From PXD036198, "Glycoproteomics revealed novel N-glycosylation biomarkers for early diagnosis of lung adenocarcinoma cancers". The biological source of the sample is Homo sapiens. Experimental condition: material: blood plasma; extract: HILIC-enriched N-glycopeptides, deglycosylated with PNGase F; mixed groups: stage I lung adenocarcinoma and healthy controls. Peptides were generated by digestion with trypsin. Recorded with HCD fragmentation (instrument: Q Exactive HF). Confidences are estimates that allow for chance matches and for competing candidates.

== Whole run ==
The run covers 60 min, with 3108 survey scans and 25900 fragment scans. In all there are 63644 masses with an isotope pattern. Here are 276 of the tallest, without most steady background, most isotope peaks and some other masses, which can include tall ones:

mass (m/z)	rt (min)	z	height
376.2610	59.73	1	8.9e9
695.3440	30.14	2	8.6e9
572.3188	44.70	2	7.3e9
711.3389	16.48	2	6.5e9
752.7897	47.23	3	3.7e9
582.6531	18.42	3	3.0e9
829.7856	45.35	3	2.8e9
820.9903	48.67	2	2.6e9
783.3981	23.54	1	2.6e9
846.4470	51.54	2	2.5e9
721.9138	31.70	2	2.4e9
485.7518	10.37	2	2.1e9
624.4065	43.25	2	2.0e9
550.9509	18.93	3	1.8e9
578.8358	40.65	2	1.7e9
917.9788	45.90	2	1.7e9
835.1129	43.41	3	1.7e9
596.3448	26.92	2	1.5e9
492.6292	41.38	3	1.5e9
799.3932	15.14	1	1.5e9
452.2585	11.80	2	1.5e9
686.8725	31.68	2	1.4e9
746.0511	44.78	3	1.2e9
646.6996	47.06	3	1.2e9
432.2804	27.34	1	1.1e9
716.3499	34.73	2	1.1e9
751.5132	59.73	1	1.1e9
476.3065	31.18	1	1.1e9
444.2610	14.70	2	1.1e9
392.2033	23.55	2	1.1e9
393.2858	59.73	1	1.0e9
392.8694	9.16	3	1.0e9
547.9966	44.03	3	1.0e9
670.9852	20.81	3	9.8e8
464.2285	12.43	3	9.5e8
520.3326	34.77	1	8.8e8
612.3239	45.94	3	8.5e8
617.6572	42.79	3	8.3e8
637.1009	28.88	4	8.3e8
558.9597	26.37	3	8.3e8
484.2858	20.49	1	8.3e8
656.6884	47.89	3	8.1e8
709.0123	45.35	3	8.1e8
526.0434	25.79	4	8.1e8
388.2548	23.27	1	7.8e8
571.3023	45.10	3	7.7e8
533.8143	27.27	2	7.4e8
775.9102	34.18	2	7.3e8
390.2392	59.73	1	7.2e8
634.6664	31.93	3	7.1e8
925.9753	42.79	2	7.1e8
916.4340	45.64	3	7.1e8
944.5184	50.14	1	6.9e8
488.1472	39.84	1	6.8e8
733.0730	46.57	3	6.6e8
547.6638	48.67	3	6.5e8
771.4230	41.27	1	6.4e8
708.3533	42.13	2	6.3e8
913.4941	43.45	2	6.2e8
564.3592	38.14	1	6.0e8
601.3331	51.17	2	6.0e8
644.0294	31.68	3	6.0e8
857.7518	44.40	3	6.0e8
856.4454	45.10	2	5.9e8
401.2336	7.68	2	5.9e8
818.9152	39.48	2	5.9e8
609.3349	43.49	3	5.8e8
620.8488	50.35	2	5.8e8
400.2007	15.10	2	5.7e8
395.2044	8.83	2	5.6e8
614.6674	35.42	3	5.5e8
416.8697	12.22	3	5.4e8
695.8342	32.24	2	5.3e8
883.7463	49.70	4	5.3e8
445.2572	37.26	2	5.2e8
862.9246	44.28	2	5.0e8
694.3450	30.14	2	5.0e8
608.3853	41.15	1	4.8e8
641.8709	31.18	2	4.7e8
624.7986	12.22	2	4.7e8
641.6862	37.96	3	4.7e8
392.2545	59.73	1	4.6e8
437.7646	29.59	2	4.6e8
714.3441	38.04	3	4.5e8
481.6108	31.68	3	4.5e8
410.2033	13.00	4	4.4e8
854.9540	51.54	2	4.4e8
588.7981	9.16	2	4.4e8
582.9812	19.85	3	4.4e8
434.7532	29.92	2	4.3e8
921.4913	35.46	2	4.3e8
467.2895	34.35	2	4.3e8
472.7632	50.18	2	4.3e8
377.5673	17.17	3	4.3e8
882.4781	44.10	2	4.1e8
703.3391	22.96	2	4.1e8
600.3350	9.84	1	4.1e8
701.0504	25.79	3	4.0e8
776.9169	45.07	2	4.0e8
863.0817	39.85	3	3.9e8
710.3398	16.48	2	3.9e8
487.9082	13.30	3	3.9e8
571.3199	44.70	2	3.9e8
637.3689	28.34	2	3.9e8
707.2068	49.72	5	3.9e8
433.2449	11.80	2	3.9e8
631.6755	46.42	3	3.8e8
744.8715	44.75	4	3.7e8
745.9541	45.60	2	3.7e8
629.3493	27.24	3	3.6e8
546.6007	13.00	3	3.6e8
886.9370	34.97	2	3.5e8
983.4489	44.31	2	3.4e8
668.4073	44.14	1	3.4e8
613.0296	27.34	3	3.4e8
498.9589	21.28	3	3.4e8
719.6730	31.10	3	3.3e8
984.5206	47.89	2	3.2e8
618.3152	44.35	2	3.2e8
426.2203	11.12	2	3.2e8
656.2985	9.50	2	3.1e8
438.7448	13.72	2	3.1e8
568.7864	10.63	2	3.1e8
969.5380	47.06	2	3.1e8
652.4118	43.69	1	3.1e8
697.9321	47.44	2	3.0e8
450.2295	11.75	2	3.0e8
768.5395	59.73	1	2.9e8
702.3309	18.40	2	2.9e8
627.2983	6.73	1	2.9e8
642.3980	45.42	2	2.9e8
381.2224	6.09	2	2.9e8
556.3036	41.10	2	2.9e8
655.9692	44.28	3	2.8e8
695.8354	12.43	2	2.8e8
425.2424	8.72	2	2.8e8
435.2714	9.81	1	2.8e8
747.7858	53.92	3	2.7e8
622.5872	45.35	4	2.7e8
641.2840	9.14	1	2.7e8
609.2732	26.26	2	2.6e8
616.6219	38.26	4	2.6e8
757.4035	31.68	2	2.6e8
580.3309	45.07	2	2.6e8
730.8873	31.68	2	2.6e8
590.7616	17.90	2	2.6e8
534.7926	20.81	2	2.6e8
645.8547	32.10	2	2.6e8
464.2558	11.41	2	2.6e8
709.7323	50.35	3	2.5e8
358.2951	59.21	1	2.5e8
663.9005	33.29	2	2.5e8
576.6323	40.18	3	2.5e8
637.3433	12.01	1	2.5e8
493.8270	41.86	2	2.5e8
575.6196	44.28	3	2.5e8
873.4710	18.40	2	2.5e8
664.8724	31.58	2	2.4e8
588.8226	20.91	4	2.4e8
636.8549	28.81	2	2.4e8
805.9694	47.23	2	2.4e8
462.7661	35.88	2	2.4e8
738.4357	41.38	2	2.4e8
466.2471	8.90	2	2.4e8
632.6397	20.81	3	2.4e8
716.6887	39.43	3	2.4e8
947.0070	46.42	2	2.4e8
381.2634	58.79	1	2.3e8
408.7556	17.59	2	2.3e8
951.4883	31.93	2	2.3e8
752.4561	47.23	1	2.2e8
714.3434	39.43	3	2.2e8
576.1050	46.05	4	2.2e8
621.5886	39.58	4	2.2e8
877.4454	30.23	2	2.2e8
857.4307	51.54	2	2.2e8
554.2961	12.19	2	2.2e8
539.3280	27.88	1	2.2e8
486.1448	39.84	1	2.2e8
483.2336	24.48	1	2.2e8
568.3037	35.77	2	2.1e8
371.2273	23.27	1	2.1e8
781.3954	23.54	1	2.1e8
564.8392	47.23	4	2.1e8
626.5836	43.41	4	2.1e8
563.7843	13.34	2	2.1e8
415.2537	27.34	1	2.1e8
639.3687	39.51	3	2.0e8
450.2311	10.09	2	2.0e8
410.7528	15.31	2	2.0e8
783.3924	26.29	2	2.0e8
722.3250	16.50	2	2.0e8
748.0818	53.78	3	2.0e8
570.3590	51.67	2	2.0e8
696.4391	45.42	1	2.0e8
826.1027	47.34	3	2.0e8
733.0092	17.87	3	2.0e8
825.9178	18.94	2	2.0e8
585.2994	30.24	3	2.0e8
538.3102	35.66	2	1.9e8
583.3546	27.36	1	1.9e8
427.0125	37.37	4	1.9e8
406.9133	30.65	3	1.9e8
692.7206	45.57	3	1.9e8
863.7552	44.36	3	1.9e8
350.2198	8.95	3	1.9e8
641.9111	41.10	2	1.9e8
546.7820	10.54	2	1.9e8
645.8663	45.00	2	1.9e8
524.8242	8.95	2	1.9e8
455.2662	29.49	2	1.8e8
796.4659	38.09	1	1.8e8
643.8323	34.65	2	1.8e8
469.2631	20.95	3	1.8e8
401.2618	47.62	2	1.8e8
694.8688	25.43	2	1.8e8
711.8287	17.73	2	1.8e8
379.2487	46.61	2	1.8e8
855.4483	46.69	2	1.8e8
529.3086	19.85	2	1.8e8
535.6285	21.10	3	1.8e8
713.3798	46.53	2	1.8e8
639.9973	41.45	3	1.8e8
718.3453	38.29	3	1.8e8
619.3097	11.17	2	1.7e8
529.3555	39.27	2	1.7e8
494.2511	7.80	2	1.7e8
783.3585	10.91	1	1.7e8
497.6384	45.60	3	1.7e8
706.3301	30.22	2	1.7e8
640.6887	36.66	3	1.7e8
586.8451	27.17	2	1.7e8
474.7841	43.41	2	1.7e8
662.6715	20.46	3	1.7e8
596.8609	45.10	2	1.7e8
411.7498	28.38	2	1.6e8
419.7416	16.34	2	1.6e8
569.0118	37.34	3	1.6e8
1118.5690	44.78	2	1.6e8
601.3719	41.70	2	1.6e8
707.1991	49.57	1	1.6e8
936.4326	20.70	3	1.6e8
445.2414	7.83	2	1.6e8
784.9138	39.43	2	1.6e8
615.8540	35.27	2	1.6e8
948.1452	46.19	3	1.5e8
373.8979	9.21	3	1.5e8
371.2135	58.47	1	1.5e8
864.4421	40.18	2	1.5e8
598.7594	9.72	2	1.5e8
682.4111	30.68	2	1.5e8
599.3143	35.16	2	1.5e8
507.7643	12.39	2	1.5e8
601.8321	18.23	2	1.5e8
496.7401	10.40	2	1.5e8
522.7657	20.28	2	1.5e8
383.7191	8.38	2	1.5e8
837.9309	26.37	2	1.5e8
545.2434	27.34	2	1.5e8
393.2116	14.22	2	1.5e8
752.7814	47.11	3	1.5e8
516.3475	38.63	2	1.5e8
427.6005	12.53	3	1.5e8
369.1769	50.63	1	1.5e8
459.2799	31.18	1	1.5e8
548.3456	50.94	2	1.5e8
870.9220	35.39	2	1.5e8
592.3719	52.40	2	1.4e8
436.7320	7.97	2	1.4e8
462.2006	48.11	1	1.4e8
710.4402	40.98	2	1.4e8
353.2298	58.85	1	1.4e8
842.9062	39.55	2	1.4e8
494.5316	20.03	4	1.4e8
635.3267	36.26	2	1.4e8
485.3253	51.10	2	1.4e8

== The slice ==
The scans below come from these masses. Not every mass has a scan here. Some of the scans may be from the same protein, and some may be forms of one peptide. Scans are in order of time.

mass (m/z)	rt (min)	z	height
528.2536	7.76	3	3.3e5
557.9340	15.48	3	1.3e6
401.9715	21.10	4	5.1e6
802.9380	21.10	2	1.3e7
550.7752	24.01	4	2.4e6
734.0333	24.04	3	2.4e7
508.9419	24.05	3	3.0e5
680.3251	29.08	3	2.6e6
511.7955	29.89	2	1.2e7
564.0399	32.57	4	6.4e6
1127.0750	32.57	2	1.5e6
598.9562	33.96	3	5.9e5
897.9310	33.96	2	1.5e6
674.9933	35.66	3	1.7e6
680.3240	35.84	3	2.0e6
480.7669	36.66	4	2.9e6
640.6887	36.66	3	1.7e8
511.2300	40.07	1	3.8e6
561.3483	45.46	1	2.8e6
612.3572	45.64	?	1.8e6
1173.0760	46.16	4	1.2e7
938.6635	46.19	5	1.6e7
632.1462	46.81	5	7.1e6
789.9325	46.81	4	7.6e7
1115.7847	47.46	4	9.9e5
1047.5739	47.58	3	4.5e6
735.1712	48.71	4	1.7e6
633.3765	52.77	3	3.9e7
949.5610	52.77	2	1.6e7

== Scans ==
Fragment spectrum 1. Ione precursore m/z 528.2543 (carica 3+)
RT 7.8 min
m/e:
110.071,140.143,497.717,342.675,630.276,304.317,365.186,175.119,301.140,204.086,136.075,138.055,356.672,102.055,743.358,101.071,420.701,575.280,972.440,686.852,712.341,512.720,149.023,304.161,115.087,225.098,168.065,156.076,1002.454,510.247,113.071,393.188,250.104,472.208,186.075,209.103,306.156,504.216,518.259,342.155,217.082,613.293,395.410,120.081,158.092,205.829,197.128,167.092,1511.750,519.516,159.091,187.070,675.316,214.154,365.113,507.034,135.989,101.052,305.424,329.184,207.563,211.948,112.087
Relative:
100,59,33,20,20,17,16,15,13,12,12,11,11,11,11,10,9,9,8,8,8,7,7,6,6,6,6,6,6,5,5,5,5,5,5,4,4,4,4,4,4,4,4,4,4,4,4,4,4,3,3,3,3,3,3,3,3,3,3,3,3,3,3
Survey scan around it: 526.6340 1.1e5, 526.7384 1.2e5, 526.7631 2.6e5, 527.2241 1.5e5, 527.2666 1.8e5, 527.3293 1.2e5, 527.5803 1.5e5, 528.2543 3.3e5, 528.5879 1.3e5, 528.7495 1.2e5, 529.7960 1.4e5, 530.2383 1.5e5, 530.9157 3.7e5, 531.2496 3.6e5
Annotation:
175.119	y(1) +R
472.208	y(3) +C(+57.02)H
630.276	y(5) +SA
743.358	y(6) +I
518.259	b(2) +(+229.16)-QC(+57.02)
575.280	b(3) +G
712.341	b(4) +H
356.672	b(4)++
420.701	b(5)++ +Q
158.092	y(1)-NH3
329.184	internal QIS
101.071	immonium Q
110.071	immonium H
112.087	immonium R-NH3
Suggested sequence: (+229.16)-QC(+57.02)GHQISAC(+57.02)HR [0.99]
From: Plasma kallikrein (KLKB1, P03952)

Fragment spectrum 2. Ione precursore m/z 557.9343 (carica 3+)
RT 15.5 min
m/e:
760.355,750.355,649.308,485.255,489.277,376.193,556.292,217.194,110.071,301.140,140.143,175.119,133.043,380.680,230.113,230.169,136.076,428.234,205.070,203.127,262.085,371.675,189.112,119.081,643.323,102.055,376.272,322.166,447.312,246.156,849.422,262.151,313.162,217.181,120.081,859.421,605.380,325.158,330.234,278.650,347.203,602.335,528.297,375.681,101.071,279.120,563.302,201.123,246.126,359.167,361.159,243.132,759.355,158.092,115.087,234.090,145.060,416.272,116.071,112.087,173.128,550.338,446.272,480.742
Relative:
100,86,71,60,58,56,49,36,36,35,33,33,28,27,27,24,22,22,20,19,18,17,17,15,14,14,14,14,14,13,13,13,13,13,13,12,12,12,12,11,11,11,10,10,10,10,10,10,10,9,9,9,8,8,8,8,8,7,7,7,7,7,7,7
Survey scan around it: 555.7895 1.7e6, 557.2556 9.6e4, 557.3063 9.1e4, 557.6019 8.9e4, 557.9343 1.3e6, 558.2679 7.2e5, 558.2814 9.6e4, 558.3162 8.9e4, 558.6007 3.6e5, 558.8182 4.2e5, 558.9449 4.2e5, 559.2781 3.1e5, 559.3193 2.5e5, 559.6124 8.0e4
Annotation:
175.119	y(1) +R
262.151	y(2) +S
376.193	y(3) +N
489.277	y(4) +I
649.308	y(5) +C(+57.02)
325.158	y(5)++
750.355	y(6) +T
375.681	y(6)++
849.422	y(7) +V
158.092	y(1)-NH3
359.167	y(3)-NH3
428.234	b(2)-CH4SO
485.255	b(3)-CH4SO
556.292	b(4)-CH4SO
643.323	b(5)-CH4SO
112.087	immonium R-NH3
133.043	immonium C(cam)
230.169	intact tag
Suggested sequence: (+229.16)-M(+15.99)DGASNVTC(+57.02)INSR selected as M+2 [0.95]
From: Complement factor H (CFH, P08603)

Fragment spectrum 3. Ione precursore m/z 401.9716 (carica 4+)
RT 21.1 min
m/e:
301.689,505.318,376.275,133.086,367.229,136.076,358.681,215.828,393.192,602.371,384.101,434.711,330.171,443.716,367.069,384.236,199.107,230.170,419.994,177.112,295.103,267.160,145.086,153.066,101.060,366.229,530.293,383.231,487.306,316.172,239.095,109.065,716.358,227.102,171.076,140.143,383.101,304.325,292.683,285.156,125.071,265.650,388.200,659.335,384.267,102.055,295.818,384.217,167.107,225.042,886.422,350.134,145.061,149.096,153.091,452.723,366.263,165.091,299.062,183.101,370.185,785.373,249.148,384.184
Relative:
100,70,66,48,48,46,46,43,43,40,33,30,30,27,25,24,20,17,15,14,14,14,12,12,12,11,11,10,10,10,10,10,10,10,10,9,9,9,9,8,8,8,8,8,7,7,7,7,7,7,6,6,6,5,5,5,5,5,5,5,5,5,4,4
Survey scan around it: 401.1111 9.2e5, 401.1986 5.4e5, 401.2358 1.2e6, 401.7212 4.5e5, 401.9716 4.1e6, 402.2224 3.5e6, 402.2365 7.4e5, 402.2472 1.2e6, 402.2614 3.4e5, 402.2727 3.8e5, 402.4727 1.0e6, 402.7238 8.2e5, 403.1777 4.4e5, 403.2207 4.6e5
Annotation:
376.275	y(1) +K(+229.16)
505.318	y(2) +E
602.371	y(3) +P
301.689	y(3)++
367.229	b(1) +(+229.16)-H
530.293	b(2) +Y
265.650	b(2)++
659.335	b(3) +E
330.171	b(3)++
716.358	b(4) +G
358.681	b(4)++
452.723	b(6)++ +ST
487.306	y(2)-H2O
292.683	y(3)-H2O++
785.373	b(5)-H2O
393.192	b(5)-H2O++
886.422	b(6)-H2O
443.716	b(6)-H2O++
145.061	internal GS
199.107	internal PE-CO
227.102	internal PE
350.134	internal YEG
102.055	immonium E
136.076	immonium Y
230.170	intact tag
Suggested sequence: (+229.16)-HYEGSTVPEK(+229.16) [0.99]
From: Haptoglobin (HP, P00738)

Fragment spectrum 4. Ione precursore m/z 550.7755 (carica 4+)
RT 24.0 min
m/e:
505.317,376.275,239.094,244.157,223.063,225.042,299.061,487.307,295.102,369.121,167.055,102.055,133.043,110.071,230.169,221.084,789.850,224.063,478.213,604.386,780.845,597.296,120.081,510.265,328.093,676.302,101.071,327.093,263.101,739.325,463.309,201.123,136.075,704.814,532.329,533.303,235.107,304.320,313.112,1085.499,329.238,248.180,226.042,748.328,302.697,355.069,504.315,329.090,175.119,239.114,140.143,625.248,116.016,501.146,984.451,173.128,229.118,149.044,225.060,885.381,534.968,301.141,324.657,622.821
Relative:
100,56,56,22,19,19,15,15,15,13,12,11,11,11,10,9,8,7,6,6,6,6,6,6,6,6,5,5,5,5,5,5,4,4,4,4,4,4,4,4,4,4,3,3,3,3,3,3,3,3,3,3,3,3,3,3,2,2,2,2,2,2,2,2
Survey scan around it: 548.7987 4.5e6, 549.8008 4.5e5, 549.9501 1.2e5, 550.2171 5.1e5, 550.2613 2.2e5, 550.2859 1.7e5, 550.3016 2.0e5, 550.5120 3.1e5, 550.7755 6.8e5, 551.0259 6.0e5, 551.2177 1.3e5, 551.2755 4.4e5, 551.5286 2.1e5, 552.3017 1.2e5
Annotation:
376.275	y(1) +K(+229.16)
505.317	y(2) +E
604.386	y(3) +V
302.697	y(3)++
1085.499	b(7)
676.302	b(9)++ +HE
704.814	b(10)++ +G
748.328	b(11)++ +S
487.307	y(2)-H2O
244.157	y(2)-H2O++
739.325	b(11)-H2O++
789.850	b(12)-H2O++
173.128	internal TV-CO
201.123	internal TV
229.118	internal VE
101.071	immonium Q
102.055	immonium E
110.071	immonium H
133.043	immonium C(cam)
136.075	immonium Y
230.169	intact tag
Suggested sequence: (+229.16)-SYSC(+57.02)QVMHEGSTVEK(+229.16) [0.99]
From: Immunoglobulin lambda-like polypeptide 1 (IGLL1, P15814)

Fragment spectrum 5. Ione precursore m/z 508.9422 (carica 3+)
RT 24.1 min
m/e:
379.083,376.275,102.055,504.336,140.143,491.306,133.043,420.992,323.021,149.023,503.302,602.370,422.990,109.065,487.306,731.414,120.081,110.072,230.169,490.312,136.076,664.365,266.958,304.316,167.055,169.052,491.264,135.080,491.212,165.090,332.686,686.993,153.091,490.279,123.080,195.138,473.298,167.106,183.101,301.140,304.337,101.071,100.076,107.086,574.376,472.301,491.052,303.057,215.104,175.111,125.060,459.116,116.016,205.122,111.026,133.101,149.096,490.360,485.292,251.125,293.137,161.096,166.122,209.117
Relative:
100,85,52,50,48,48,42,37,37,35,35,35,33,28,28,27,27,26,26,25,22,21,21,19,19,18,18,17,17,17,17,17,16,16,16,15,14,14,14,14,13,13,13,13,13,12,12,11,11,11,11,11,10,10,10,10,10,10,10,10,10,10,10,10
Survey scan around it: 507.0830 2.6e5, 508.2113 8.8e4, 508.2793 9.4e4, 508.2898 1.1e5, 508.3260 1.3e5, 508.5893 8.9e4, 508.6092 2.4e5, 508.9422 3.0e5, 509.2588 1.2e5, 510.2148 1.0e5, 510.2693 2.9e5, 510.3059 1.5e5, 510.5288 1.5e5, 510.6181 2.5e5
Annotation:
376.275	y(1) +K(+229.16)
504.336	y(2) +Q
664.365	y(3) +C(+57.02)
332.686	y(3)++
503.302	b(3) +(+229.16)-VSS
602.370	b(4) +V
731.414	b(5) +E
487.306	y(2)-NH3
485.292	b(3)-H2O
574.376	a(4)
101.071	immonium Q
102.055	immonium E
133.043	immonium C(cam)
230.169	intact tag
Suggested sequence: (+229.16)-VSSVEEC(+57.02)QK(+229.16) selected as M+1 [0.99]
From: Plasma kallikrein (KLKB1, P03952)

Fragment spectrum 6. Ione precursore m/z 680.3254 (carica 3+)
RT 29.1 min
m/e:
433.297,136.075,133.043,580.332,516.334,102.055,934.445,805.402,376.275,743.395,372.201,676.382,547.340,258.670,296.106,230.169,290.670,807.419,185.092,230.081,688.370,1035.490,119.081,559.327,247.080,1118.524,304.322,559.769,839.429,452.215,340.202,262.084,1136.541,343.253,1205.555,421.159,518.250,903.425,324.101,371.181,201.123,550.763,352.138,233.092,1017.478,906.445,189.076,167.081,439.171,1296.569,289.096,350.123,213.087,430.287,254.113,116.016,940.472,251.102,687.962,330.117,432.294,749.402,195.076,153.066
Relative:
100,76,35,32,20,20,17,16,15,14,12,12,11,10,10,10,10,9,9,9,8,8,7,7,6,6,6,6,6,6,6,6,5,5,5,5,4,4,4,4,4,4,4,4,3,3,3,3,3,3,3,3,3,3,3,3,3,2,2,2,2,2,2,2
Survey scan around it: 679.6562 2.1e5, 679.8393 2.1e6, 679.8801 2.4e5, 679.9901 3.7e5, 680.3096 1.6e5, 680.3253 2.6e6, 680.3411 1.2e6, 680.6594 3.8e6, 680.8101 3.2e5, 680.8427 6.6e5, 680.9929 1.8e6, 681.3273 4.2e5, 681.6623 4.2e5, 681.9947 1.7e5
Annotation:
376.275	y(1) +K(+229.16)
433.297	y(2) +G
580.332	y(3) +M(+15.99)
290.670	y(3)++
743.395	y(4) +Y
372.201	y(4)++
903.425	y(5) +C(+57.02)
452.215	y(5)++
343.253	b(1) +(+229.16)-I
430.287	b(2) +S
559.327	b(3) +E
688.370	b(4) +E
516.334	y(3)-CH4SO
258.670	y(3)-CH4SO++
340.202	y(4)-CH4SO++
839.429	y(5)-CH4SO
940.472	y(6)-CH4SO
262.084	internal TC(+57.02)
296.106	internal C(+57.02)Y-CO
324.101	internal C(+57.02)Y
102.055	immonium E
133.043	immonium C(cam)
136.075	immonium Y
230.169	intact tag
Suggested sequence: (+229.16)-ISEENETTC(+57.02)YM(+15.99)GK(+229.16) selected as M+3 [0.50]; (+229.16)-ISEEN(+0.98)ETTC(+57.02)YM(+15.99)GK(+229.16) selected as M+2 [0.50]
From: Complement factor H (CFH, P08603)

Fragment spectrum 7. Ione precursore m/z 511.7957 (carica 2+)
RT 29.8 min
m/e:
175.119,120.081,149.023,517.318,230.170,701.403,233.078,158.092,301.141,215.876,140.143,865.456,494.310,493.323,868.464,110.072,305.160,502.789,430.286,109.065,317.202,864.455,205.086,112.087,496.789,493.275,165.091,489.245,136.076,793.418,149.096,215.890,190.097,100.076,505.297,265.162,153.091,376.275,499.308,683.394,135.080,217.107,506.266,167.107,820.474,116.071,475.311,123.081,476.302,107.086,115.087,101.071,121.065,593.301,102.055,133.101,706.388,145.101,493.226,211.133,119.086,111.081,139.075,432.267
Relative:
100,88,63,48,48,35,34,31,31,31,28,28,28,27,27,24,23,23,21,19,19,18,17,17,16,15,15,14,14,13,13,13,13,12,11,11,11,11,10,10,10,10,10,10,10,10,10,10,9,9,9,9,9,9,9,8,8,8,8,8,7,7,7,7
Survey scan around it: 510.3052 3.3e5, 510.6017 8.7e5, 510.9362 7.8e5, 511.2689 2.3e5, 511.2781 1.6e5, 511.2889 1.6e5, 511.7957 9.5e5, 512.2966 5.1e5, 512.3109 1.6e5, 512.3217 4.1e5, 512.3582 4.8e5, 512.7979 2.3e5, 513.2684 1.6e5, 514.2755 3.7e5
Annotation:
175.119	y(1) +R
593.301	y(5)
706.388	y(6) +L
317.202	b(1) +(+229.16)-S
430.286	b(2) +L
517.318	b(3) +S
701.403	b(5) +PS
158.092	y(1)-NH3
305.160	y(2)-NH3
489.245	y(4)-NH3
499.308	b(3)-H2O
683.394	b(5)-H2O
502.789	parent-H2O++
112.087	immonium R-NH3
120.081	immonium F
230.170	intact tag
Suggested sequence: (+229.16)-SLSPSFR [0.95]
From: CD5 antigen-like (CD5L, O43866) (or a close relative)

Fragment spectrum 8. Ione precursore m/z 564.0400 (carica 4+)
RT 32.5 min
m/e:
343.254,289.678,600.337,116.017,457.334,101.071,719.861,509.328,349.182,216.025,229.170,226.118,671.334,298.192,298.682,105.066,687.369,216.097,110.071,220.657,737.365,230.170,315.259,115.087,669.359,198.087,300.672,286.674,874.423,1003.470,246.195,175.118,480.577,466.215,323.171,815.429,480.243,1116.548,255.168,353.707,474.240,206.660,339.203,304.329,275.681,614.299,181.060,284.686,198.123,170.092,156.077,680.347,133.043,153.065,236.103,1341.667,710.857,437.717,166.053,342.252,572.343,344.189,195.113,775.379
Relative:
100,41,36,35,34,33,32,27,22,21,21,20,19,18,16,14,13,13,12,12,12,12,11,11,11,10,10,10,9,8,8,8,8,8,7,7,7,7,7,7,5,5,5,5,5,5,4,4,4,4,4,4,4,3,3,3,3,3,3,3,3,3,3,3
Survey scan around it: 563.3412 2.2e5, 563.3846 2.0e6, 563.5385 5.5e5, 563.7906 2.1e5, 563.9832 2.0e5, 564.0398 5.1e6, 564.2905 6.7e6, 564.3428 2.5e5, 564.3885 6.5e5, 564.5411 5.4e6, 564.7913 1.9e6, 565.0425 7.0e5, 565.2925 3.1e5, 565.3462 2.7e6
Annotation:
175.118	y(1) +R
349.182	y(3) +SS
343.254	b(1) +(+229.16)-I
600.337	b(3) +PC(+57.02)
687.369	b(4) +S
815.429	b(5) +Q
669.359	b(4)-H2O
315.259	a(1)
572.343	a(3)
323.171	internal QPP
339.203	internal PQI
101.071	immonium Q
110.071	immonium H
133.043	immonium C(cam)
230.170	intact tag
Suggested sequence: (+229.16)-IPC(+57.02)SQPPQIEHGTIN(+0.98)SSR selected as M+2 [0.55]; (+229.16)-IPC(+57.02)SQPPQIEHGTINSSR selected as M+3 [0.15]
From: Complement factor H (CFH, P08603), if the peptide is right

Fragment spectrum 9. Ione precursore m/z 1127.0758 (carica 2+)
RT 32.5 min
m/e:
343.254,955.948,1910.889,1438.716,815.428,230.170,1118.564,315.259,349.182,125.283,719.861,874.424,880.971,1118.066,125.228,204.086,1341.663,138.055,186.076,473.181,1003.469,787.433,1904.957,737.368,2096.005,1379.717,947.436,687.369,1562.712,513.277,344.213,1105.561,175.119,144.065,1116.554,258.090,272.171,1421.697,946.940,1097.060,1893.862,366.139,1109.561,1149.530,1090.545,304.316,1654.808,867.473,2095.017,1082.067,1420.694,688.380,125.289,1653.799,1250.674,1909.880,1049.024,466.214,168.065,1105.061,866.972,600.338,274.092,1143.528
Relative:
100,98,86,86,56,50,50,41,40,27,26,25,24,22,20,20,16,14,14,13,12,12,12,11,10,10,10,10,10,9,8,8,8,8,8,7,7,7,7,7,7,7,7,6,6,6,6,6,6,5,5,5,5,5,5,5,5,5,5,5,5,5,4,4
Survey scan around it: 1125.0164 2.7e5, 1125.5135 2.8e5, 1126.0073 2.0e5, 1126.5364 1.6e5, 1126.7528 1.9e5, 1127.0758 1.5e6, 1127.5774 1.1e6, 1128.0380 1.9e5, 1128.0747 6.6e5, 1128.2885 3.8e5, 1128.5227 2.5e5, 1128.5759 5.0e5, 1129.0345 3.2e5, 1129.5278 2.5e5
Annotation:
175.119	y(1) +R
349.182	y(3) +SS
343.254	b(1) +(+229.16)-I
600.338	b(3) +PC(+57.02)
687.369	b(4) +S
815.428	b(5) +Q
1250.674	b(9)
1379.717	b(10) +E
315.259	a(1)
787.433	a(5)
473.181	internal PC(+57.02)SQ
230.170	intact tag
Suggested sequence: (+229.16)-IPC(+57.02)SQPPQIEHGTIN(+0.98)SSR selected as M+2 [0.65]; (+229.16)-IPC(+57.02)SQPPQIEHGTINSSR selected as M+3 [0.20]
From: Complement factor H (CFH, P08603)

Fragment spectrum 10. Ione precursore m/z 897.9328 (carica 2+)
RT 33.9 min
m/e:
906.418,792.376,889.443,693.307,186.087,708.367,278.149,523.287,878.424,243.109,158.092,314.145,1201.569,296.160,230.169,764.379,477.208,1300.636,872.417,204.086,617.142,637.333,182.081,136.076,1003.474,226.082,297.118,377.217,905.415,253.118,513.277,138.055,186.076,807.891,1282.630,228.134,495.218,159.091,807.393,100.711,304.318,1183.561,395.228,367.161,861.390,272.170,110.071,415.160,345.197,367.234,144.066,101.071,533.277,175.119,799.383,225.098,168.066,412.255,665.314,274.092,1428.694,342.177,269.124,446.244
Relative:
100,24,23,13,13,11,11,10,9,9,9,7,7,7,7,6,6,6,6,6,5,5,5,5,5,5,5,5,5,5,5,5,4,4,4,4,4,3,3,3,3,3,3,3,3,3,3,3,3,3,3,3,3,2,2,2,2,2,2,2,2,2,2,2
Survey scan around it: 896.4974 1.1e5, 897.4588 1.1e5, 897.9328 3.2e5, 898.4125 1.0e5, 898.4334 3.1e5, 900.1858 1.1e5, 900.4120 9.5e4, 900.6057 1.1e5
Annotation:
182.081	y(1) +Y
253.118	y(2) +A
367.161	y(3) +N
495.218	y(4) +Q
889.443	y(8)
345.197	b(1) +(+229.16)-D
446.244	b(2) +T
533.277	b(3) +S
693.307	b(4) +C(+57.02)
792.376	b(5) +V
906.418	b(6) +N
1003.474	b(7) +P
1201.569	b(9) +PT
1300.636	b(10) +V
1428.694	b(11) +Q
477.208	y(4)-H2O
872.417	y(8)-NH3
1183.561	b(9)-H2O
1282.630	b(10)-H2O
665.314	a(4)
764.379	a(5)
878.424	a(6)
158.092	internal NA-CO
186.087	internal NA
228.134	internal VQ
243.109	internal QN
278.149	internal PPT-H2O
296.160	internal PPT
314.145	internal QNA
342.177	internal VQN
395.228	internal PPTV
523.287	internal PPTVQ
637.333	internal PPTVQN
101.071	immonium Q
136.076	immonium Y
230.169	intact tag
Suggested sequence: (+229.16)-DTSC(+57.02)VNPPTVQNAY [0.99]
From: Complement factor H (CFH, P08603)

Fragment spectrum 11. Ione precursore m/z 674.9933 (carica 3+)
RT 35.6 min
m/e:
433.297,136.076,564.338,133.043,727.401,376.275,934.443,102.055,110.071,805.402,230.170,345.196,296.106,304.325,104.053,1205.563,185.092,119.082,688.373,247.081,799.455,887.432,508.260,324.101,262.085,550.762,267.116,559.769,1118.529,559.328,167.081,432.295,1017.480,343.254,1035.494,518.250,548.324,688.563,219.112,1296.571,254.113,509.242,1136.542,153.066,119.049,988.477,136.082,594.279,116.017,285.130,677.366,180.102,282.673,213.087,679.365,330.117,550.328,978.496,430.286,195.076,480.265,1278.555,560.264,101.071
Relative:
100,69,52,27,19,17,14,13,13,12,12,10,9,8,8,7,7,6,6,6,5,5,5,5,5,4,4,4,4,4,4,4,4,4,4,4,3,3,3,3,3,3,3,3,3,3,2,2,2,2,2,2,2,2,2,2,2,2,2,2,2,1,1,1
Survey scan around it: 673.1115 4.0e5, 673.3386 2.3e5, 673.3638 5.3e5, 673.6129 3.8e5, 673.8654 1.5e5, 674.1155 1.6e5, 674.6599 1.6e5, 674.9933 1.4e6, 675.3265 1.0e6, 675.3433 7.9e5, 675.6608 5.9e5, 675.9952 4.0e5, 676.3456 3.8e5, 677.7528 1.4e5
Annotation:
376.275	y(1) +K(+229.16)
433.297	y(2) +G
564.338	y(3) +M
282.673	y(3)++
727.401	y(4) +Y
887.432	y(5) +C(+57.02)
988.477	y(6) +T
343.254	b(1) +(+229.16)-I
430.286	b(2) +S
559.328	b(3) +E
688.373	b(4) +E
262.085	internal TC(+57.02)
296.106	internal C(+57.02)Y-CO
324.101	internal C(+57.02)Y
102.055	immonium E
104.053	immonium M
133.043	immonium C(cam)
136.076	immonium Y
230.170	intact tag
Suggested sequence: (+229.16)-ISEEN(+0.98)ETTC(+57.02)YMGK(+229.16) selected as M+2 [0.50]; (+229.16)-ISEENETTC(+57.02)YMGK(+229.16) selected as M+3 [0.40]
From: Complement factor H (CFH, P08603)

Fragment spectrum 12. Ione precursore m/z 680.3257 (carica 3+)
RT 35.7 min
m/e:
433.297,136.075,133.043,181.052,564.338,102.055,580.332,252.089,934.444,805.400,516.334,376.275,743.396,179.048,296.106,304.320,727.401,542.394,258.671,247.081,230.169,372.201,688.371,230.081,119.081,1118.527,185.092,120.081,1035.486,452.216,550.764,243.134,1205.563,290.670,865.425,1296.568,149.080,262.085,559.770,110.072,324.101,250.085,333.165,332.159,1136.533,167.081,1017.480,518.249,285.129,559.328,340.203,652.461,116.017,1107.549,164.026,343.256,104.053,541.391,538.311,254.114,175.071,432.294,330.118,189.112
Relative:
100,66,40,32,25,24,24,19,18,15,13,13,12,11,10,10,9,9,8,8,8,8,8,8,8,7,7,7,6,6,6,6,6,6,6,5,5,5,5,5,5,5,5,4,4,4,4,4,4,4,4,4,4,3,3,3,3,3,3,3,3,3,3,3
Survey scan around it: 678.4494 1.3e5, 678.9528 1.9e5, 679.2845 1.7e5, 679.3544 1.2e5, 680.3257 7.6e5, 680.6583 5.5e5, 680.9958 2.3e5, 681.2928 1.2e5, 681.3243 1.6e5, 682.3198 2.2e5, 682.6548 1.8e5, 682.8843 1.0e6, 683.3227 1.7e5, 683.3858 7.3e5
Annotation:
376.275	y(1) +K(+229.16)
433.297	y(2) +G
580.332	y(3) +M(+15.99)
290.670	y(3)++
743.396	y(4) +Y
372.201	y(4)++
452.216	y(5)++ +C(+57.02)
343.256	b(1) +(+229.16)-I
559.328	b(3) +SE
688.371	b(4) +E
516.334	y(3)-CH4SO
258.671	y(3)-CH4SO++
340.203	y(4)-CH4SO++
102.055	immonium E
104.053	immonium M
133.043	immonium C(cam)
136.075	immonium Y
230.169	intact tag
Suggested sequence: (+229.16)-ISEEN(+0.98)ETTC(+57.02)YM(+15.99)GK(+229.16) selected as M+2 [0.45]; (+229.16)-ISEENETTC(+57.02)YM(+15.99)GK(+229.16) selected as M+3 [0.45]
From: Complement factor H (CFH, P08603)

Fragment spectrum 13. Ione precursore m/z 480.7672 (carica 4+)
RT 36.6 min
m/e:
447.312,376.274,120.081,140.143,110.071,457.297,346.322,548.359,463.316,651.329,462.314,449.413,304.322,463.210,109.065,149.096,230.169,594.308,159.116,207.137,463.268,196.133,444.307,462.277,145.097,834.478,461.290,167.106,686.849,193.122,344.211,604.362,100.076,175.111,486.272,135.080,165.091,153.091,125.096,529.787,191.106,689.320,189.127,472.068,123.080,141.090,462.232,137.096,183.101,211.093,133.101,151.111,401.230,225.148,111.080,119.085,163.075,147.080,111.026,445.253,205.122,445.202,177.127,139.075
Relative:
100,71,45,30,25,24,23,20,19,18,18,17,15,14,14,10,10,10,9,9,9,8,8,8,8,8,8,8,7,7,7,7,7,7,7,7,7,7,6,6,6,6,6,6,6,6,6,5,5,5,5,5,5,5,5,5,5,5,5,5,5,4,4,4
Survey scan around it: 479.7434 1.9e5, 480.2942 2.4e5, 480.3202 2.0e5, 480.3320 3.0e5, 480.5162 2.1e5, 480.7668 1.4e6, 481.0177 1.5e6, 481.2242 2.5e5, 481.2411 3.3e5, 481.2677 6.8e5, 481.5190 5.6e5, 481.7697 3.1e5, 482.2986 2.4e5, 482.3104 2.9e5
Annotation:
376.274	y(1) +K(+229.16)
447.312	y(2) +A
548.359	y(3) +T
344.211	b(1) +(+229.16)-N
457.297	b(2) +L
604.362	b(3) +F
110.071	immonium H
120.081	immonium F
230.169	intact tag
Suggested sequence: (+229.16)-NLFLN(+0.98)HSENATAK(+229.16) selected as M+2 [0.45]; (+229.16)-NLFLNHSEN(+0.98)ATAK(+229.16) selected as M+2 [0.30]; (+229.16)-NLFLNHSENATAK(+229.16) selected as M+3 [0.15]
From: Haptoglobin (HP, P00738) (or a close relative)

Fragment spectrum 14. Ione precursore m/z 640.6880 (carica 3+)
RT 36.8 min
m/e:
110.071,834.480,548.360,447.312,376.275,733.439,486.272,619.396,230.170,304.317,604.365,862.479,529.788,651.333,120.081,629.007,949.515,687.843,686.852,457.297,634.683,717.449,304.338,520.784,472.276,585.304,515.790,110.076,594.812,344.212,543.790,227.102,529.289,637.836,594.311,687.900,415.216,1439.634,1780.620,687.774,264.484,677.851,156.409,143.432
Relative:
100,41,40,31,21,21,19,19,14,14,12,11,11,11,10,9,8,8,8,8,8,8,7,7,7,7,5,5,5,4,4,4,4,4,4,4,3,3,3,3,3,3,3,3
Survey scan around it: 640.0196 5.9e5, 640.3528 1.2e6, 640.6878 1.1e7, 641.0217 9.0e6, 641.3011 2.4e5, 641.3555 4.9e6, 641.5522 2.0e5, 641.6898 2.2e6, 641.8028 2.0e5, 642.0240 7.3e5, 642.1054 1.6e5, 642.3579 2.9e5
Annotation:
376.275	y(1) +K(+229.16)
447.312	y(2) +A
548.360	y(3) +T
619.396	y(4) +A
733.439	y(5) +N
862.479	y(6) +E
949.515	y(7) +S
543.790	y(8)++ +H
344.212	b(1) +(+229.16)-N
457.297	b(2) +L
604.365	b(3) +F
717.449	b(4) +L
110.071	immonium H
120.081	immonium F
230.170	intact tag
Suggested sequence: (+229.16)-NLFLN(+0.98)HSENATAK(+229.16) selected as M+2 [0.45]; (+229.16)-NLFLNHSENATAK(+229.16) selected as M+3 [0.45]
From: Haptoglobin (HP, P00738) (or a close relative)

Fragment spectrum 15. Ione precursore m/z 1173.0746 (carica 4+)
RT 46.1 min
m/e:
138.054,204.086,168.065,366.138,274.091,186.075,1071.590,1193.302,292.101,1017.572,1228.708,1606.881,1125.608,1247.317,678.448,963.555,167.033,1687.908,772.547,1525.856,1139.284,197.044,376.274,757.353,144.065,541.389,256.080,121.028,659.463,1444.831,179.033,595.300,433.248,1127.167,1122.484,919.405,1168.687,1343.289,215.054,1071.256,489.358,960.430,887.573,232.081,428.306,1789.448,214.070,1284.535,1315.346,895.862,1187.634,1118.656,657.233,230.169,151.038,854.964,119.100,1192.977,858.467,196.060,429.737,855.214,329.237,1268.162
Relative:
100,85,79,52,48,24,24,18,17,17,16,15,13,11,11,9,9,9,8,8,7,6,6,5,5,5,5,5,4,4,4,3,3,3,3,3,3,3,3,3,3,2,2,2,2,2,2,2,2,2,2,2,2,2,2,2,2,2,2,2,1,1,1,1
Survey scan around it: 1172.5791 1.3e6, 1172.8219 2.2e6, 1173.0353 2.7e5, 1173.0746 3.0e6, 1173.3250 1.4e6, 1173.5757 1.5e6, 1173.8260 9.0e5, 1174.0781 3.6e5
Annotation:
376.274	y(1) +K(+229.16)
489.358	y(2) +I
659.463	y(4) +GL
772.547	y(5) +I
887.573	y(6) +D
329.237	b(1) +(+229.16)-V
428.306	b(2) +V
541.389	b(3) +L
678.448	b(4) +H
138.054	HexNAc fragment oxonium
144.065	HexNAc fragment oxonium
168.065	HexNAc-2H2O oxonium
186.075	HexNAc-H2O oxonium
204.086	HexNAc oxonium
274.091	NeuAc-H2O oxonium
292.101	NeuAc oxonium
366.138	HexHexNAc oxonium
657.233	HexHexNAcNeuAc oxonium
1127.167	Y0++
1228.708	Y1++
230.169	intact tag
Suggested sequence: (+229.16)-VVLHPNYSQVDIGLIK(+229.16), glycosylated (about 2434 Da of glycan, composition uncertain), taking the precursor as the M+2 isotope peak [0.90]
From: Haptoglobin (HP, P00738)

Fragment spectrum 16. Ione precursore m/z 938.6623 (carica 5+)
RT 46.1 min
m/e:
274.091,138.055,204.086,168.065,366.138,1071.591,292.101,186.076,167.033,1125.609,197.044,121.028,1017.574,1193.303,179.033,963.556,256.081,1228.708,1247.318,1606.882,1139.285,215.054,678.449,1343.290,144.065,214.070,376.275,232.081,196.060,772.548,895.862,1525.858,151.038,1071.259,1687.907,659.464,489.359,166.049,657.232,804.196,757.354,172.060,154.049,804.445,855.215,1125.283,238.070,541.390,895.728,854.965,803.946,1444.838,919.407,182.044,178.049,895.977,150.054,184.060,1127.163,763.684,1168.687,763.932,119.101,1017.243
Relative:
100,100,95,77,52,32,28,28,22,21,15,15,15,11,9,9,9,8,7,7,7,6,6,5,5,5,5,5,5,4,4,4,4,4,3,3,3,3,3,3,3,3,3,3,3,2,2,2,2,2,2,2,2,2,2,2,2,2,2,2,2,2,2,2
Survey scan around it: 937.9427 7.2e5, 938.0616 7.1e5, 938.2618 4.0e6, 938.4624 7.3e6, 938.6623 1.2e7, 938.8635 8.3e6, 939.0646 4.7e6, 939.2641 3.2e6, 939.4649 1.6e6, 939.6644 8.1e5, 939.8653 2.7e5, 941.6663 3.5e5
Annotation:
376.275	y(1) +K(+229.16)
489.359	y(2) +I
659.464	y(4) +GL
772.548	y(5) +I
541.390	b(3) +(+229.16)-VVL
678.449	b(4) +H
138.055	HexNAc fragment oxonium
144.065	HexNAc fragment oxonium
168.065	HexNAc-2H2O oxonium
186.076	HexNAc-H2O oxonium
204.086	HexNAc oxonium
274.091	NeuAc-H2O oxonium
292.101	NeuAc oxonium
366.138	HexHexNAc oxonium
657.232	HexHexNAcNeuAc oxonium
1127.163	Y0++
1228.708	Y1++
Suggested sequence: (+229.16)-VVLHPNYSQVDIGLIK(+229.16) plus an N-glycan near 2434 Da; its composition is open, taking the precursor as the M+2 isotope peak [0.90]
From: Haptoglobin (HP, P00738)

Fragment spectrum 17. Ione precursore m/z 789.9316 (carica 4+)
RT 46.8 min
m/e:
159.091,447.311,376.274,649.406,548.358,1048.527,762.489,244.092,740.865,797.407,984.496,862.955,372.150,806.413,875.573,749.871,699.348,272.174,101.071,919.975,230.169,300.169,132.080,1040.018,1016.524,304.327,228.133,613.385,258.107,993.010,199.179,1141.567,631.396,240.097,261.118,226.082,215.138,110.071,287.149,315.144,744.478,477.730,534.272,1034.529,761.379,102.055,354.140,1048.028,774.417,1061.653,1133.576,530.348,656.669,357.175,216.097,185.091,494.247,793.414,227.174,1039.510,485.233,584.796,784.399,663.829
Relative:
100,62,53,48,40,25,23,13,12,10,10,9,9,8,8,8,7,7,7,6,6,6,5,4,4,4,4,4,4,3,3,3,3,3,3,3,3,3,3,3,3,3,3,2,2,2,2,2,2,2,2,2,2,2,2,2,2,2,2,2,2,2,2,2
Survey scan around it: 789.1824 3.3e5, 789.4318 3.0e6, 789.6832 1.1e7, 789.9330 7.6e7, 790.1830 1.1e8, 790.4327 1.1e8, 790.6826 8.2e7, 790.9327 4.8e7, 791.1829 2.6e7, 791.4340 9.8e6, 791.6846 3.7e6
Annotation:
376.274	y(1) +K(+229.16)
447.311	y(2) +A
548.358	y(3) +T
649.406	y(4) +T
762.489	y(5) +L
875.573	y(6) +L
1061.653	y(7) +W
530.348	y(3)-H2O
631.396	y(4)-H2O
744.478	y(5)-H2O
199.179	internal LI-CO
215.138	internal LT
216.097	internal NE-CO
226.082	internal NE-H2O
227.174	internal LI
228.133	internal NL
240.097	internal EQ-H2O
244.092	internal NE
258.107	internal EQ
272.174	internal WL-CO
287.149	internal QW-CO
300.169	internal WL
315.144	internal QW
354.140	internal NEQ-H2O
357.175	internal INE
372.150	internal NEQ
485.233	internal INEQ
101.071	immonium Q
102.055	immonium E
110.071	immonium H
159.091	immonium W
230.169	intact tag
Suggested sequence: (+229.16)-M(+15.99)VSHHNLTTGATLINEQWLLTTAK(+229.16) selected as M+3 [0.40]; (+229.16)-M(+15.99)VSHHN(+0.98)LTTGATLINEQWLLTTAK(+229.16) selected as M+2 [0.20]; (+229.16)-M(+15.99)VSHHNLTTGATLIN(+0.98)EQWLLTTAK(+229.16) selected as M+2 [0.20]
From: Haptoglobin (HP, P00738) (or a close relative)

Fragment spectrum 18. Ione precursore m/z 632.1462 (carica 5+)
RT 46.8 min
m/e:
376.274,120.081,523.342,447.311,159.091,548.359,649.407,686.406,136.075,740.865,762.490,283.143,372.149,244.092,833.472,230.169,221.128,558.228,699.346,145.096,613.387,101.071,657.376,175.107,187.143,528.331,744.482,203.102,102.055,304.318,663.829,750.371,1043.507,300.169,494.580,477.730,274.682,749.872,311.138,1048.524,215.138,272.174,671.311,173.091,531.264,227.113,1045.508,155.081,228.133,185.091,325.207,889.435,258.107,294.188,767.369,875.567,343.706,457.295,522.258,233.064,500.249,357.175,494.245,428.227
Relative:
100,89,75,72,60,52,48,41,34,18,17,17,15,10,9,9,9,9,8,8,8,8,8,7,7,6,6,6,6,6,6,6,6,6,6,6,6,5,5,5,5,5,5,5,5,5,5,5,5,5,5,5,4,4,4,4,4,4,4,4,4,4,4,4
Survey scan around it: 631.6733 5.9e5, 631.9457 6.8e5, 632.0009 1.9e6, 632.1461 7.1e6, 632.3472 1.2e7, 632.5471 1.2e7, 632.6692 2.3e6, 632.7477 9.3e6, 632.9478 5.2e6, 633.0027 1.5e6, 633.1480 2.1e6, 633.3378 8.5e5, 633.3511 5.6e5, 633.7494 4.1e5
Annotation:
376.274	y(1) +K(+229.16)
447.311	y(2) +A
548.359	y(3) +T
274.682	y(3)++
649.407	y(4) +T
325.207	y(4)++
762.490	y(5) +L
875.567	y(6) +L
744.482	y(5)-H2O
357.175	internal INE
372.149	internal NEQ
428.227	internal QWL
558.228	internal NEQW
101.071	immonium Q
102.055	immonium E
159.091	immonium W
230.169	intact tag
Suggested sequence: (+229.16)-M(+15.99)VSHHNLTTGATLINEQWLLTTAK(+229.16) selected as M+3 [0.35]; (+229.16)-M(+15.99)VSHHN(+0.98)LTTGATLINEQWLLTTAK(+229.16) selected as M+2 [0.25]; (+229.16)-M(+15.99)VSHHNLTTGATLIN(+0.98)EQWLLTTAK(+229.16) selected as M+2 [0.20]; (+229.16)-M(+15.99)VSHHNLTTGATLINEQ(+0.98)WLLTTAK(+229.16) selected as M+2 [0.05]
From: Haptoglobin (HP, P00738) (or a close relative)

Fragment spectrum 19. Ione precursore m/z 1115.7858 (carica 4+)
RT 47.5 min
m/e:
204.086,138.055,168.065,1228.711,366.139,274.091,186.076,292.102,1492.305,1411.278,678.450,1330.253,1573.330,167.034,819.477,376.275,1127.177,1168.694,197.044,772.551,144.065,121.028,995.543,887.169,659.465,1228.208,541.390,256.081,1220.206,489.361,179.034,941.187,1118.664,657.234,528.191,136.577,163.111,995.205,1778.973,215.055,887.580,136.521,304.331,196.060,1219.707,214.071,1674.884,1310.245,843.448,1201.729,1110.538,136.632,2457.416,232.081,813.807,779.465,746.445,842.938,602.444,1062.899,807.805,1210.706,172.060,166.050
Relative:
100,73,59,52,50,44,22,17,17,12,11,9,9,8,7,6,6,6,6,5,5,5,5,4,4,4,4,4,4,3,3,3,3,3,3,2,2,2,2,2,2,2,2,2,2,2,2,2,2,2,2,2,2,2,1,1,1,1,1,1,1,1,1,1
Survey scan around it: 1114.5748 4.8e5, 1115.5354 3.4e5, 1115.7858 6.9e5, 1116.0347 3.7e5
Annotation:
376.275	y(1) +K(+229.16)
489.361	y(2) +I
602.444	y(3) +L
659.465	y(4) +G
772.551	y(5) +I
887.580	y(6) +D
1201.729	y(9) +SQV
541.390	b(3) +(+229.16)-VVL
678.450	b(4) +H
138.055	HexNAc fragment oxonium
144.065	HexNAc fragment oxonium
168.065	HexNAc-2H2O oxonium
186.076	HexNAc-H2O oxonium
204.086	HexNAc oxonium
274.091	NeuAc-H2O oxonium
292.102	NeuAc oxonium
366.139	HexHexNAc oxonium
528.191	Hex2HexNAc oxonium
657.234	HexHexNAcNeuAc oxonium
819.477	Y1+++
887.169	Y2+++
941.187	Y3+++
995.205	Y4+++
1127.177	Y0++
1228.711	Y1++
1330.253	Y2++
1411.278	Y3++
1492.305	Y4++
1573.330	Y5++
995.543	Y4+++ iso1
Suggested sequence: (+229.16)-VVLHPN(+2204.77)YSQVDIGLIK(+229.16) selected as M+2 [0.90]
From: Haptoglobin (HP, P00738)

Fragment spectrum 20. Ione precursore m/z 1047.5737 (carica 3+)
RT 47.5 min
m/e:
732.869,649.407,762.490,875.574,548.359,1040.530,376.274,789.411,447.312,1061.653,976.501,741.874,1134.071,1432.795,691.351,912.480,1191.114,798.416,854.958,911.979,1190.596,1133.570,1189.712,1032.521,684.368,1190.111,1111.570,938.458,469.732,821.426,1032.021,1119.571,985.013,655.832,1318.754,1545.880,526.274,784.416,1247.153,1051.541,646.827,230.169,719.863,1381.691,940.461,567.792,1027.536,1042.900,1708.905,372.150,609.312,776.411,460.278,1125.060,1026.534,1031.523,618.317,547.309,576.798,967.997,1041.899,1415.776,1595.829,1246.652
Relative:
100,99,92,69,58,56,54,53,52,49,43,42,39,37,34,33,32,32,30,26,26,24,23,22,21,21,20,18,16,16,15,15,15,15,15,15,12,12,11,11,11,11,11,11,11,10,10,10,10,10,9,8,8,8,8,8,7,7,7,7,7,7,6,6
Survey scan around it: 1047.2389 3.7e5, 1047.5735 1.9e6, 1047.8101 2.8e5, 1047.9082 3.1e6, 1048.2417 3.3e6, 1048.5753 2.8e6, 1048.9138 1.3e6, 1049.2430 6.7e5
Annotation:
376.274	y(1) +K(+229.16)
447.312	y(2) +A
548.359	y(3) +T
649.407	y(4) +T
762.490	y(5) +L
875.574	y(6) +L
1061.653	y(7) +W
1189.712	y(8) +Q
1318.754	y(9) +E
1432.795	y(10) +N
1545.880	y(11) +I
460.278	b(2) +(+229.16)-MV
547.309	b(3) +S
684.368	b(4) +H
821.426	b(5) +H
1415.776	y(10)-NH3
1031.523	b(7)-NH3
372.150	internal NEQ
230.169	intact tag
1032.521	b(7)-NH3 iso1
Suggested sequence: (+229.16)-MVSHHNLTTGATLINEQWLLTTAK(+229.16) selected as M+3 [0.60]; (+229.16)-MVSHHN(+0.98)LTTGATLINEQWLLTTAK(+229.16) selected as M+2 [0.40]
From: Haptoglobin (HP, P00738) (or a close relative)

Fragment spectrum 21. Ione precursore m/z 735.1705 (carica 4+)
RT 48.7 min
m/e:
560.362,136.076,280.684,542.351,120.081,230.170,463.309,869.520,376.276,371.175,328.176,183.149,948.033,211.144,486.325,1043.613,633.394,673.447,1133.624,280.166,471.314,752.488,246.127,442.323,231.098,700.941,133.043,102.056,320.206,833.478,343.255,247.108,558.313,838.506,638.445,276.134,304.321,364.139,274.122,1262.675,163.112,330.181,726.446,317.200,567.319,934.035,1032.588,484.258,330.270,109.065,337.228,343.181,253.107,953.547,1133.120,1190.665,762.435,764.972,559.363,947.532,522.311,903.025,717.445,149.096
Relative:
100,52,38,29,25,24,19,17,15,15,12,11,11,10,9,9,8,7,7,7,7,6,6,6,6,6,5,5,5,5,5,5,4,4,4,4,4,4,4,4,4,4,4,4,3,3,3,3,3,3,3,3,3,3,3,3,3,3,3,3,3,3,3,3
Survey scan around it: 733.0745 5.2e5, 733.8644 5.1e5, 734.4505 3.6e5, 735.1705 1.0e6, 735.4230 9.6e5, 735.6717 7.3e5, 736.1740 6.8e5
Annotation:
376.276	y(1) +K(+229.16)
463.309	y(2) +S
560.362	y(3) +P
280.684	y(3)++
673.447	y(4) +L
337.228	y(4)++
833.478	y(5) +C(+57.02)
1043.613	y(7) +PI
522.311	y(7)++
700.941	y(8)++ +K(+229.16)
764.972	y(9)++ +Q
838.506	y(10)++ +F
903.025	y(11)++ +E
953.547	y(12)++ +T
343.255	b(1) +(+229.16)-L
471.314	b(2) +Q
542.351	b(3) +A
752.488	b(5) +PL
183.149	internal PL-CO
211.144	internal PL
231.098	internal TE
246.127	internal IC(+57.02)-CO
274.122	internal IC(+57.02)
276.134	internal FQ
371.175	internal PIC(+57.02)
484.258	internal PIC(+57.02)L
486.325	internal QK(+229.16)
633.394	internal FQK(+229.16)
762.435	internal EFQK(+229.16)
102.056	immonium E
120.081	immonium F
133.043	immonium C(cam)
136.076	immonium Y
230.170	intact tag
Suggested sequence: (+229.16)-LQAPLNYTEFQK(+229.16)PIC(+57.02)LPSK(+229.16) selected as M+3 [0.70]; (+229.16)-LQAPLN(+0.98)YTEFQK(+229.16)PIC(+57.02)LPSK(+229.16) selected as M+2 [0.30]
From: Plasma kallikrein (KLKB1, P03952)

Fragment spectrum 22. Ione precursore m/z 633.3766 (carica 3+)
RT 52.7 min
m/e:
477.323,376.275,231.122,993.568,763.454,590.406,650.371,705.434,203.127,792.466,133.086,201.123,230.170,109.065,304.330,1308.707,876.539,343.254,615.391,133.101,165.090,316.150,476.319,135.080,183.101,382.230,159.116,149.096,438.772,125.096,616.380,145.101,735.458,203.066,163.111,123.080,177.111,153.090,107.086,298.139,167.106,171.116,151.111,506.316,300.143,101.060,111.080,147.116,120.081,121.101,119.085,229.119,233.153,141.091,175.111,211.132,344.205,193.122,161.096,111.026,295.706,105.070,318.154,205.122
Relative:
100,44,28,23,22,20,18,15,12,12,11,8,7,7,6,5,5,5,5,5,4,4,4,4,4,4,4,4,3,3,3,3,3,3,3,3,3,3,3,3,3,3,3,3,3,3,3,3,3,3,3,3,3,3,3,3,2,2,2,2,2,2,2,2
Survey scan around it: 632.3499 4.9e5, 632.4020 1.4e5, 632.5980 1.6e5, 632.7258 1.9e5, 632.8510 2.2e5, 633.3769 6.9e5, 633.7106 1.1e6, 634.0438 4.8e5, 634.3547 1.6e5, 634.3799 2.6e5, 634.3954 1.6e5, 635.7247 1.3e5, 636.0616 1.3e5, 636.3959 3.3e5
Annotation:
376.275	y(1) +K(+229.16)
477.323	y(2) +T
590.406	y(3) +I
295.706	y(3)++
705.434	y(4) +D
792.466	y(5) +S
343.254	b(1) +(+229.16)-I
506.316	b(2) +Y
650.371	b(4) +SG
763.454	b(5) +I
876.539	b(6) +L
735.458	a(5)
201.123	internal LS
203.066	internal SD
229.119	internal DI
298.139	internal LSD-H2O
316.150	internal LSD
230.170	intact tag
Suggested sequence: (+229.16)-IYSGILNLSDITK(+229.16) selected as M+3 [0.55]; (+229.16)-IYSGILN(+0.98)LSDITK(+229.16) selected as M+2 [0.45]
From: Plasma kallikrein (KLKB1, P03952)

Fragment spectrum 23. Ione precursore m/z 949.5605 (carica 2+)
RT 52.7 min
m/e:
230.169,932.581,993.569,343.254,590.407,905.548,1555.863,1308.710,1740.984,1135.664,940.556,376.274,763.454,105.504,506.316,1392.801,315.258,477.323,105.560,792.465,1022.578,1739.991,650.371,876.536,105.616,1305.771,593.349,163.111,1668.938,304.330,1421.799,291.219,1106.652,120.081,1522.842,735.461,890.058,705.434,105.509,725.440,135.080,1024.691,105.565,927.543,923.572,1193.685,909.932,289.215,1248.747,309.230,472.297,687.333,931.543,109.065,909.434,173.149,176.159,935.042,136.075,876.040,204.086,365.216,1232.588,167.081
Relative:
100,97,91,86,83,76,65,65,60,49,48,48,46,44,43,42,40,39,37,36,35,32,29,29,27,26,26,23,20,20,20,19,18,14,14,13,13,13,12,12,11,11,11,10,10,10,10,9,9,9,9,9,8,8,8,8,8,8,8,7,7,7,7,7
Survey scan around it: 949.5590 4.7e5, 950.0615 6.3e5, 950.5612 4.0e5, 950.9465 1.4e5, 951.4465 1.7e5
Annotation:
376.274	y(1) +K(+229.16)
477.323	y(2) +T
590.407	y(3) +I
705.434	y(4) +D
792.465	y(5) +S
905.548	y(6) +L
343.254	b(1) +(+229.16)-I
506.316	b(2) +Y
593.349	b(3) +S
650.371	b(4) +G
763.454	b(5) +I
876.536	b(6) +L
315.258	a(1)
735.461	a(5)
136.075	immonium Y
230.169	intact tag
Suggested sequence: (+229.16)-IYSGILN(+0.98)LSDITK(+229.16) selected as M+2 [0.60]; (+229.16)-IYSGILNLSDITK(+229.16) selected as M+3 [0.25]
From: Plasma kallikrein (KLKB1, P03952)

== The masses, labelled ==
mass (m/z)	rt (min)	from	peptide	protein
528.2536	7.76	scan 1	(+229.16)-QC(+57.02)GHQISAC(+57.02)HR	KLKB1
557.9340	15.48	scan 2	(+229.16)-M(+15.99)DGASNVTC(+57.02)INSR selected as M+2	CFH
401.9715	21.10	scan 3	(+229.16)-HYEGSTVPEK(+229.16)	HP
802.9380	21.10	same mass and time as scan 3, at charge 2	(+229.16)-HYEGSTVPEK(+229.16)	HP
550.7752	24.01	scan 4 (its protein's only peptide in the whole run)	(+229.16)-SYSC(+57.02)QVMHEGSTVEK(+229.16)	IGLL1 (rests on one peptide)
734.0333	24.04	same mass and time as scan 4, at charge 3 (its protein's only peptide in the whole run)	(+229.16)-SYSC(+57.02)QVMHEGSTVEK(+229.16)	IGLL1 (rests on one peptide)
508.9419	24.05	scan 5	(+229.16)-VSSVEEC(+57.02)QK(+229.16) selected as M+1	KLKB1
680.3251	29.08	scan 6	(+229.16)-ISEENETTC(+57.02)YM(+15.99)GK(+229.16) selected as M+3 (uncertain)	CFH
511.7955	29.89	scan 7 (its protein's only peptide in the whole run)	(+229.16)-SLSPSFR	CD5L (or a close relative) (rests on one peptide)
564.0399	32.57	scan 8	(+229.16)-IPC(+57.02)SQPPQIEHGTIN(+0.98)SSR selected as M+2 (uncertain)	CFH, if the peptide is right
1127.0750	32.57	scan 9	(+229.16)-IPC(+57.02)SQPPQIEHGTIN(+0.98)SSR selected as M+2 (uncertain)	CFH
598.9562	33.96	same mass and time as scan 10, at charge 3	(+229.16)-DTSC(+57.02)VNPPTVQNAY	CFH
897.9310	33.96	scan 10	(+229.16)-DTSC(+57.02)VNPPTVQNAY	CFH
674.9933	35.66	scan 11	(+229.16)-ISEEN(+0.98)ETTC(+57.02)YMGK(+229.16) selected as M+2 (uncertain)	CFH
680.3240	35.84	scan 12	(+229.16)-ISEEN(+0.98)ETTC(+57.02)YM(+15.99)GK(+229.16) selected as M+2 (uncertain)	CFH
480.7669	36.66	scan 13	(+229.16)-NLFLN(+0.98)HSENATAK(+229.16) selected as M+2 (uncertain)	HP (or a close relative)
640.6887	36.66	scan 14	(+229.16)-NLFLN(+0.98)HSENATAK(+229.16) selected as M+2 (uncertain)	HP (or a close relative)
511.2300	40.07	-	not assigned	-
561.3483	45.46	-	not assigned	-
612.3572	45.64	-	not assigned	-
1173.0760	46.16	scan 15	(+229.16)-VVLHPNYSQVDIGLIK(+229.16) plus an N-glycan near 2434 Da; its composition is open, taking the precursor as the M+2 isotope peak	HP
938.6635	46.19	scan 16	(+229.16)-VVLHPNYSQVDIGLIK(+229.16) plus an N-glycan near 2434 Da; its composition is open, taking the precursor as the M+2 isotope peak	HP
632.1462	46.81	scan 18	(+229.16)-M(+15.99)VSHHNLTTGATLINEQWLLTTAK(+229.16) selected as M+3 (uncertain)	HP (or a close relative)
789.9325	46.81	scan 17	(+229.16)-M(+15.99)VSHHNLTTGATLINEQWLLTTAK(+229.16) selected as M+3 (uncertain)	HP (or a close relative)
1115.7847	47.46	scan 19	(+229.16)-VVLHPN(+2204.77)YSQVDIGLIK(+229.16) selected as M+2	HP
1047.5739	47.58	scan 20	(+229.16)-MVSHHNLTTGATLINEQWLLTTAK(+229.16) selected as M+3 (uncertain)	HP (or a close relative)
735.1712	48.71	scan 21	(+229.16)-LQAPLNYTEFQK(+229.16)PIC(+57.02)LPSK(+229.16) selected as M+3 (uncertain)	KLKB1
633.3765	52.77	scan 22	(+229.16)-IYSGILNLSDITK(+229.16) selected as M+3 (uncertain)	KLKB1
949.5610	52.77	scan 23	(+229.16)-IYSGILN(+0.98)LSDITK(+229.16) selected as M+2 (uncertain)	KLKB1

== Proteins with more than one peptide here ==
- Scans 1, 5, 21, 22 and 23: 4 peptides of Plasma kallikrein (KLKB1, P03952). These scans cover residues 103-113, 131-139, 447-459 and 489-507 of its 638 residues.
- Scans 2, 6, 9, 10, 11 and 12: 4 peptides of Complement factor H (CFH, P08603). These scans cover residues 868-885, 907-919, 1024-1036 and 1045-1058 of its 1231 residues. Scan 8 may belong here too.
- Scans 3, 13, 14, 15, 16, 17, 18, 19 and 20: 4 peptides of Haptoglobin (HP, P00738). These scans cover residues 179-215, 236-251 and 312-321 of its 406 residues. 2 of the peptides could also come from a close relative.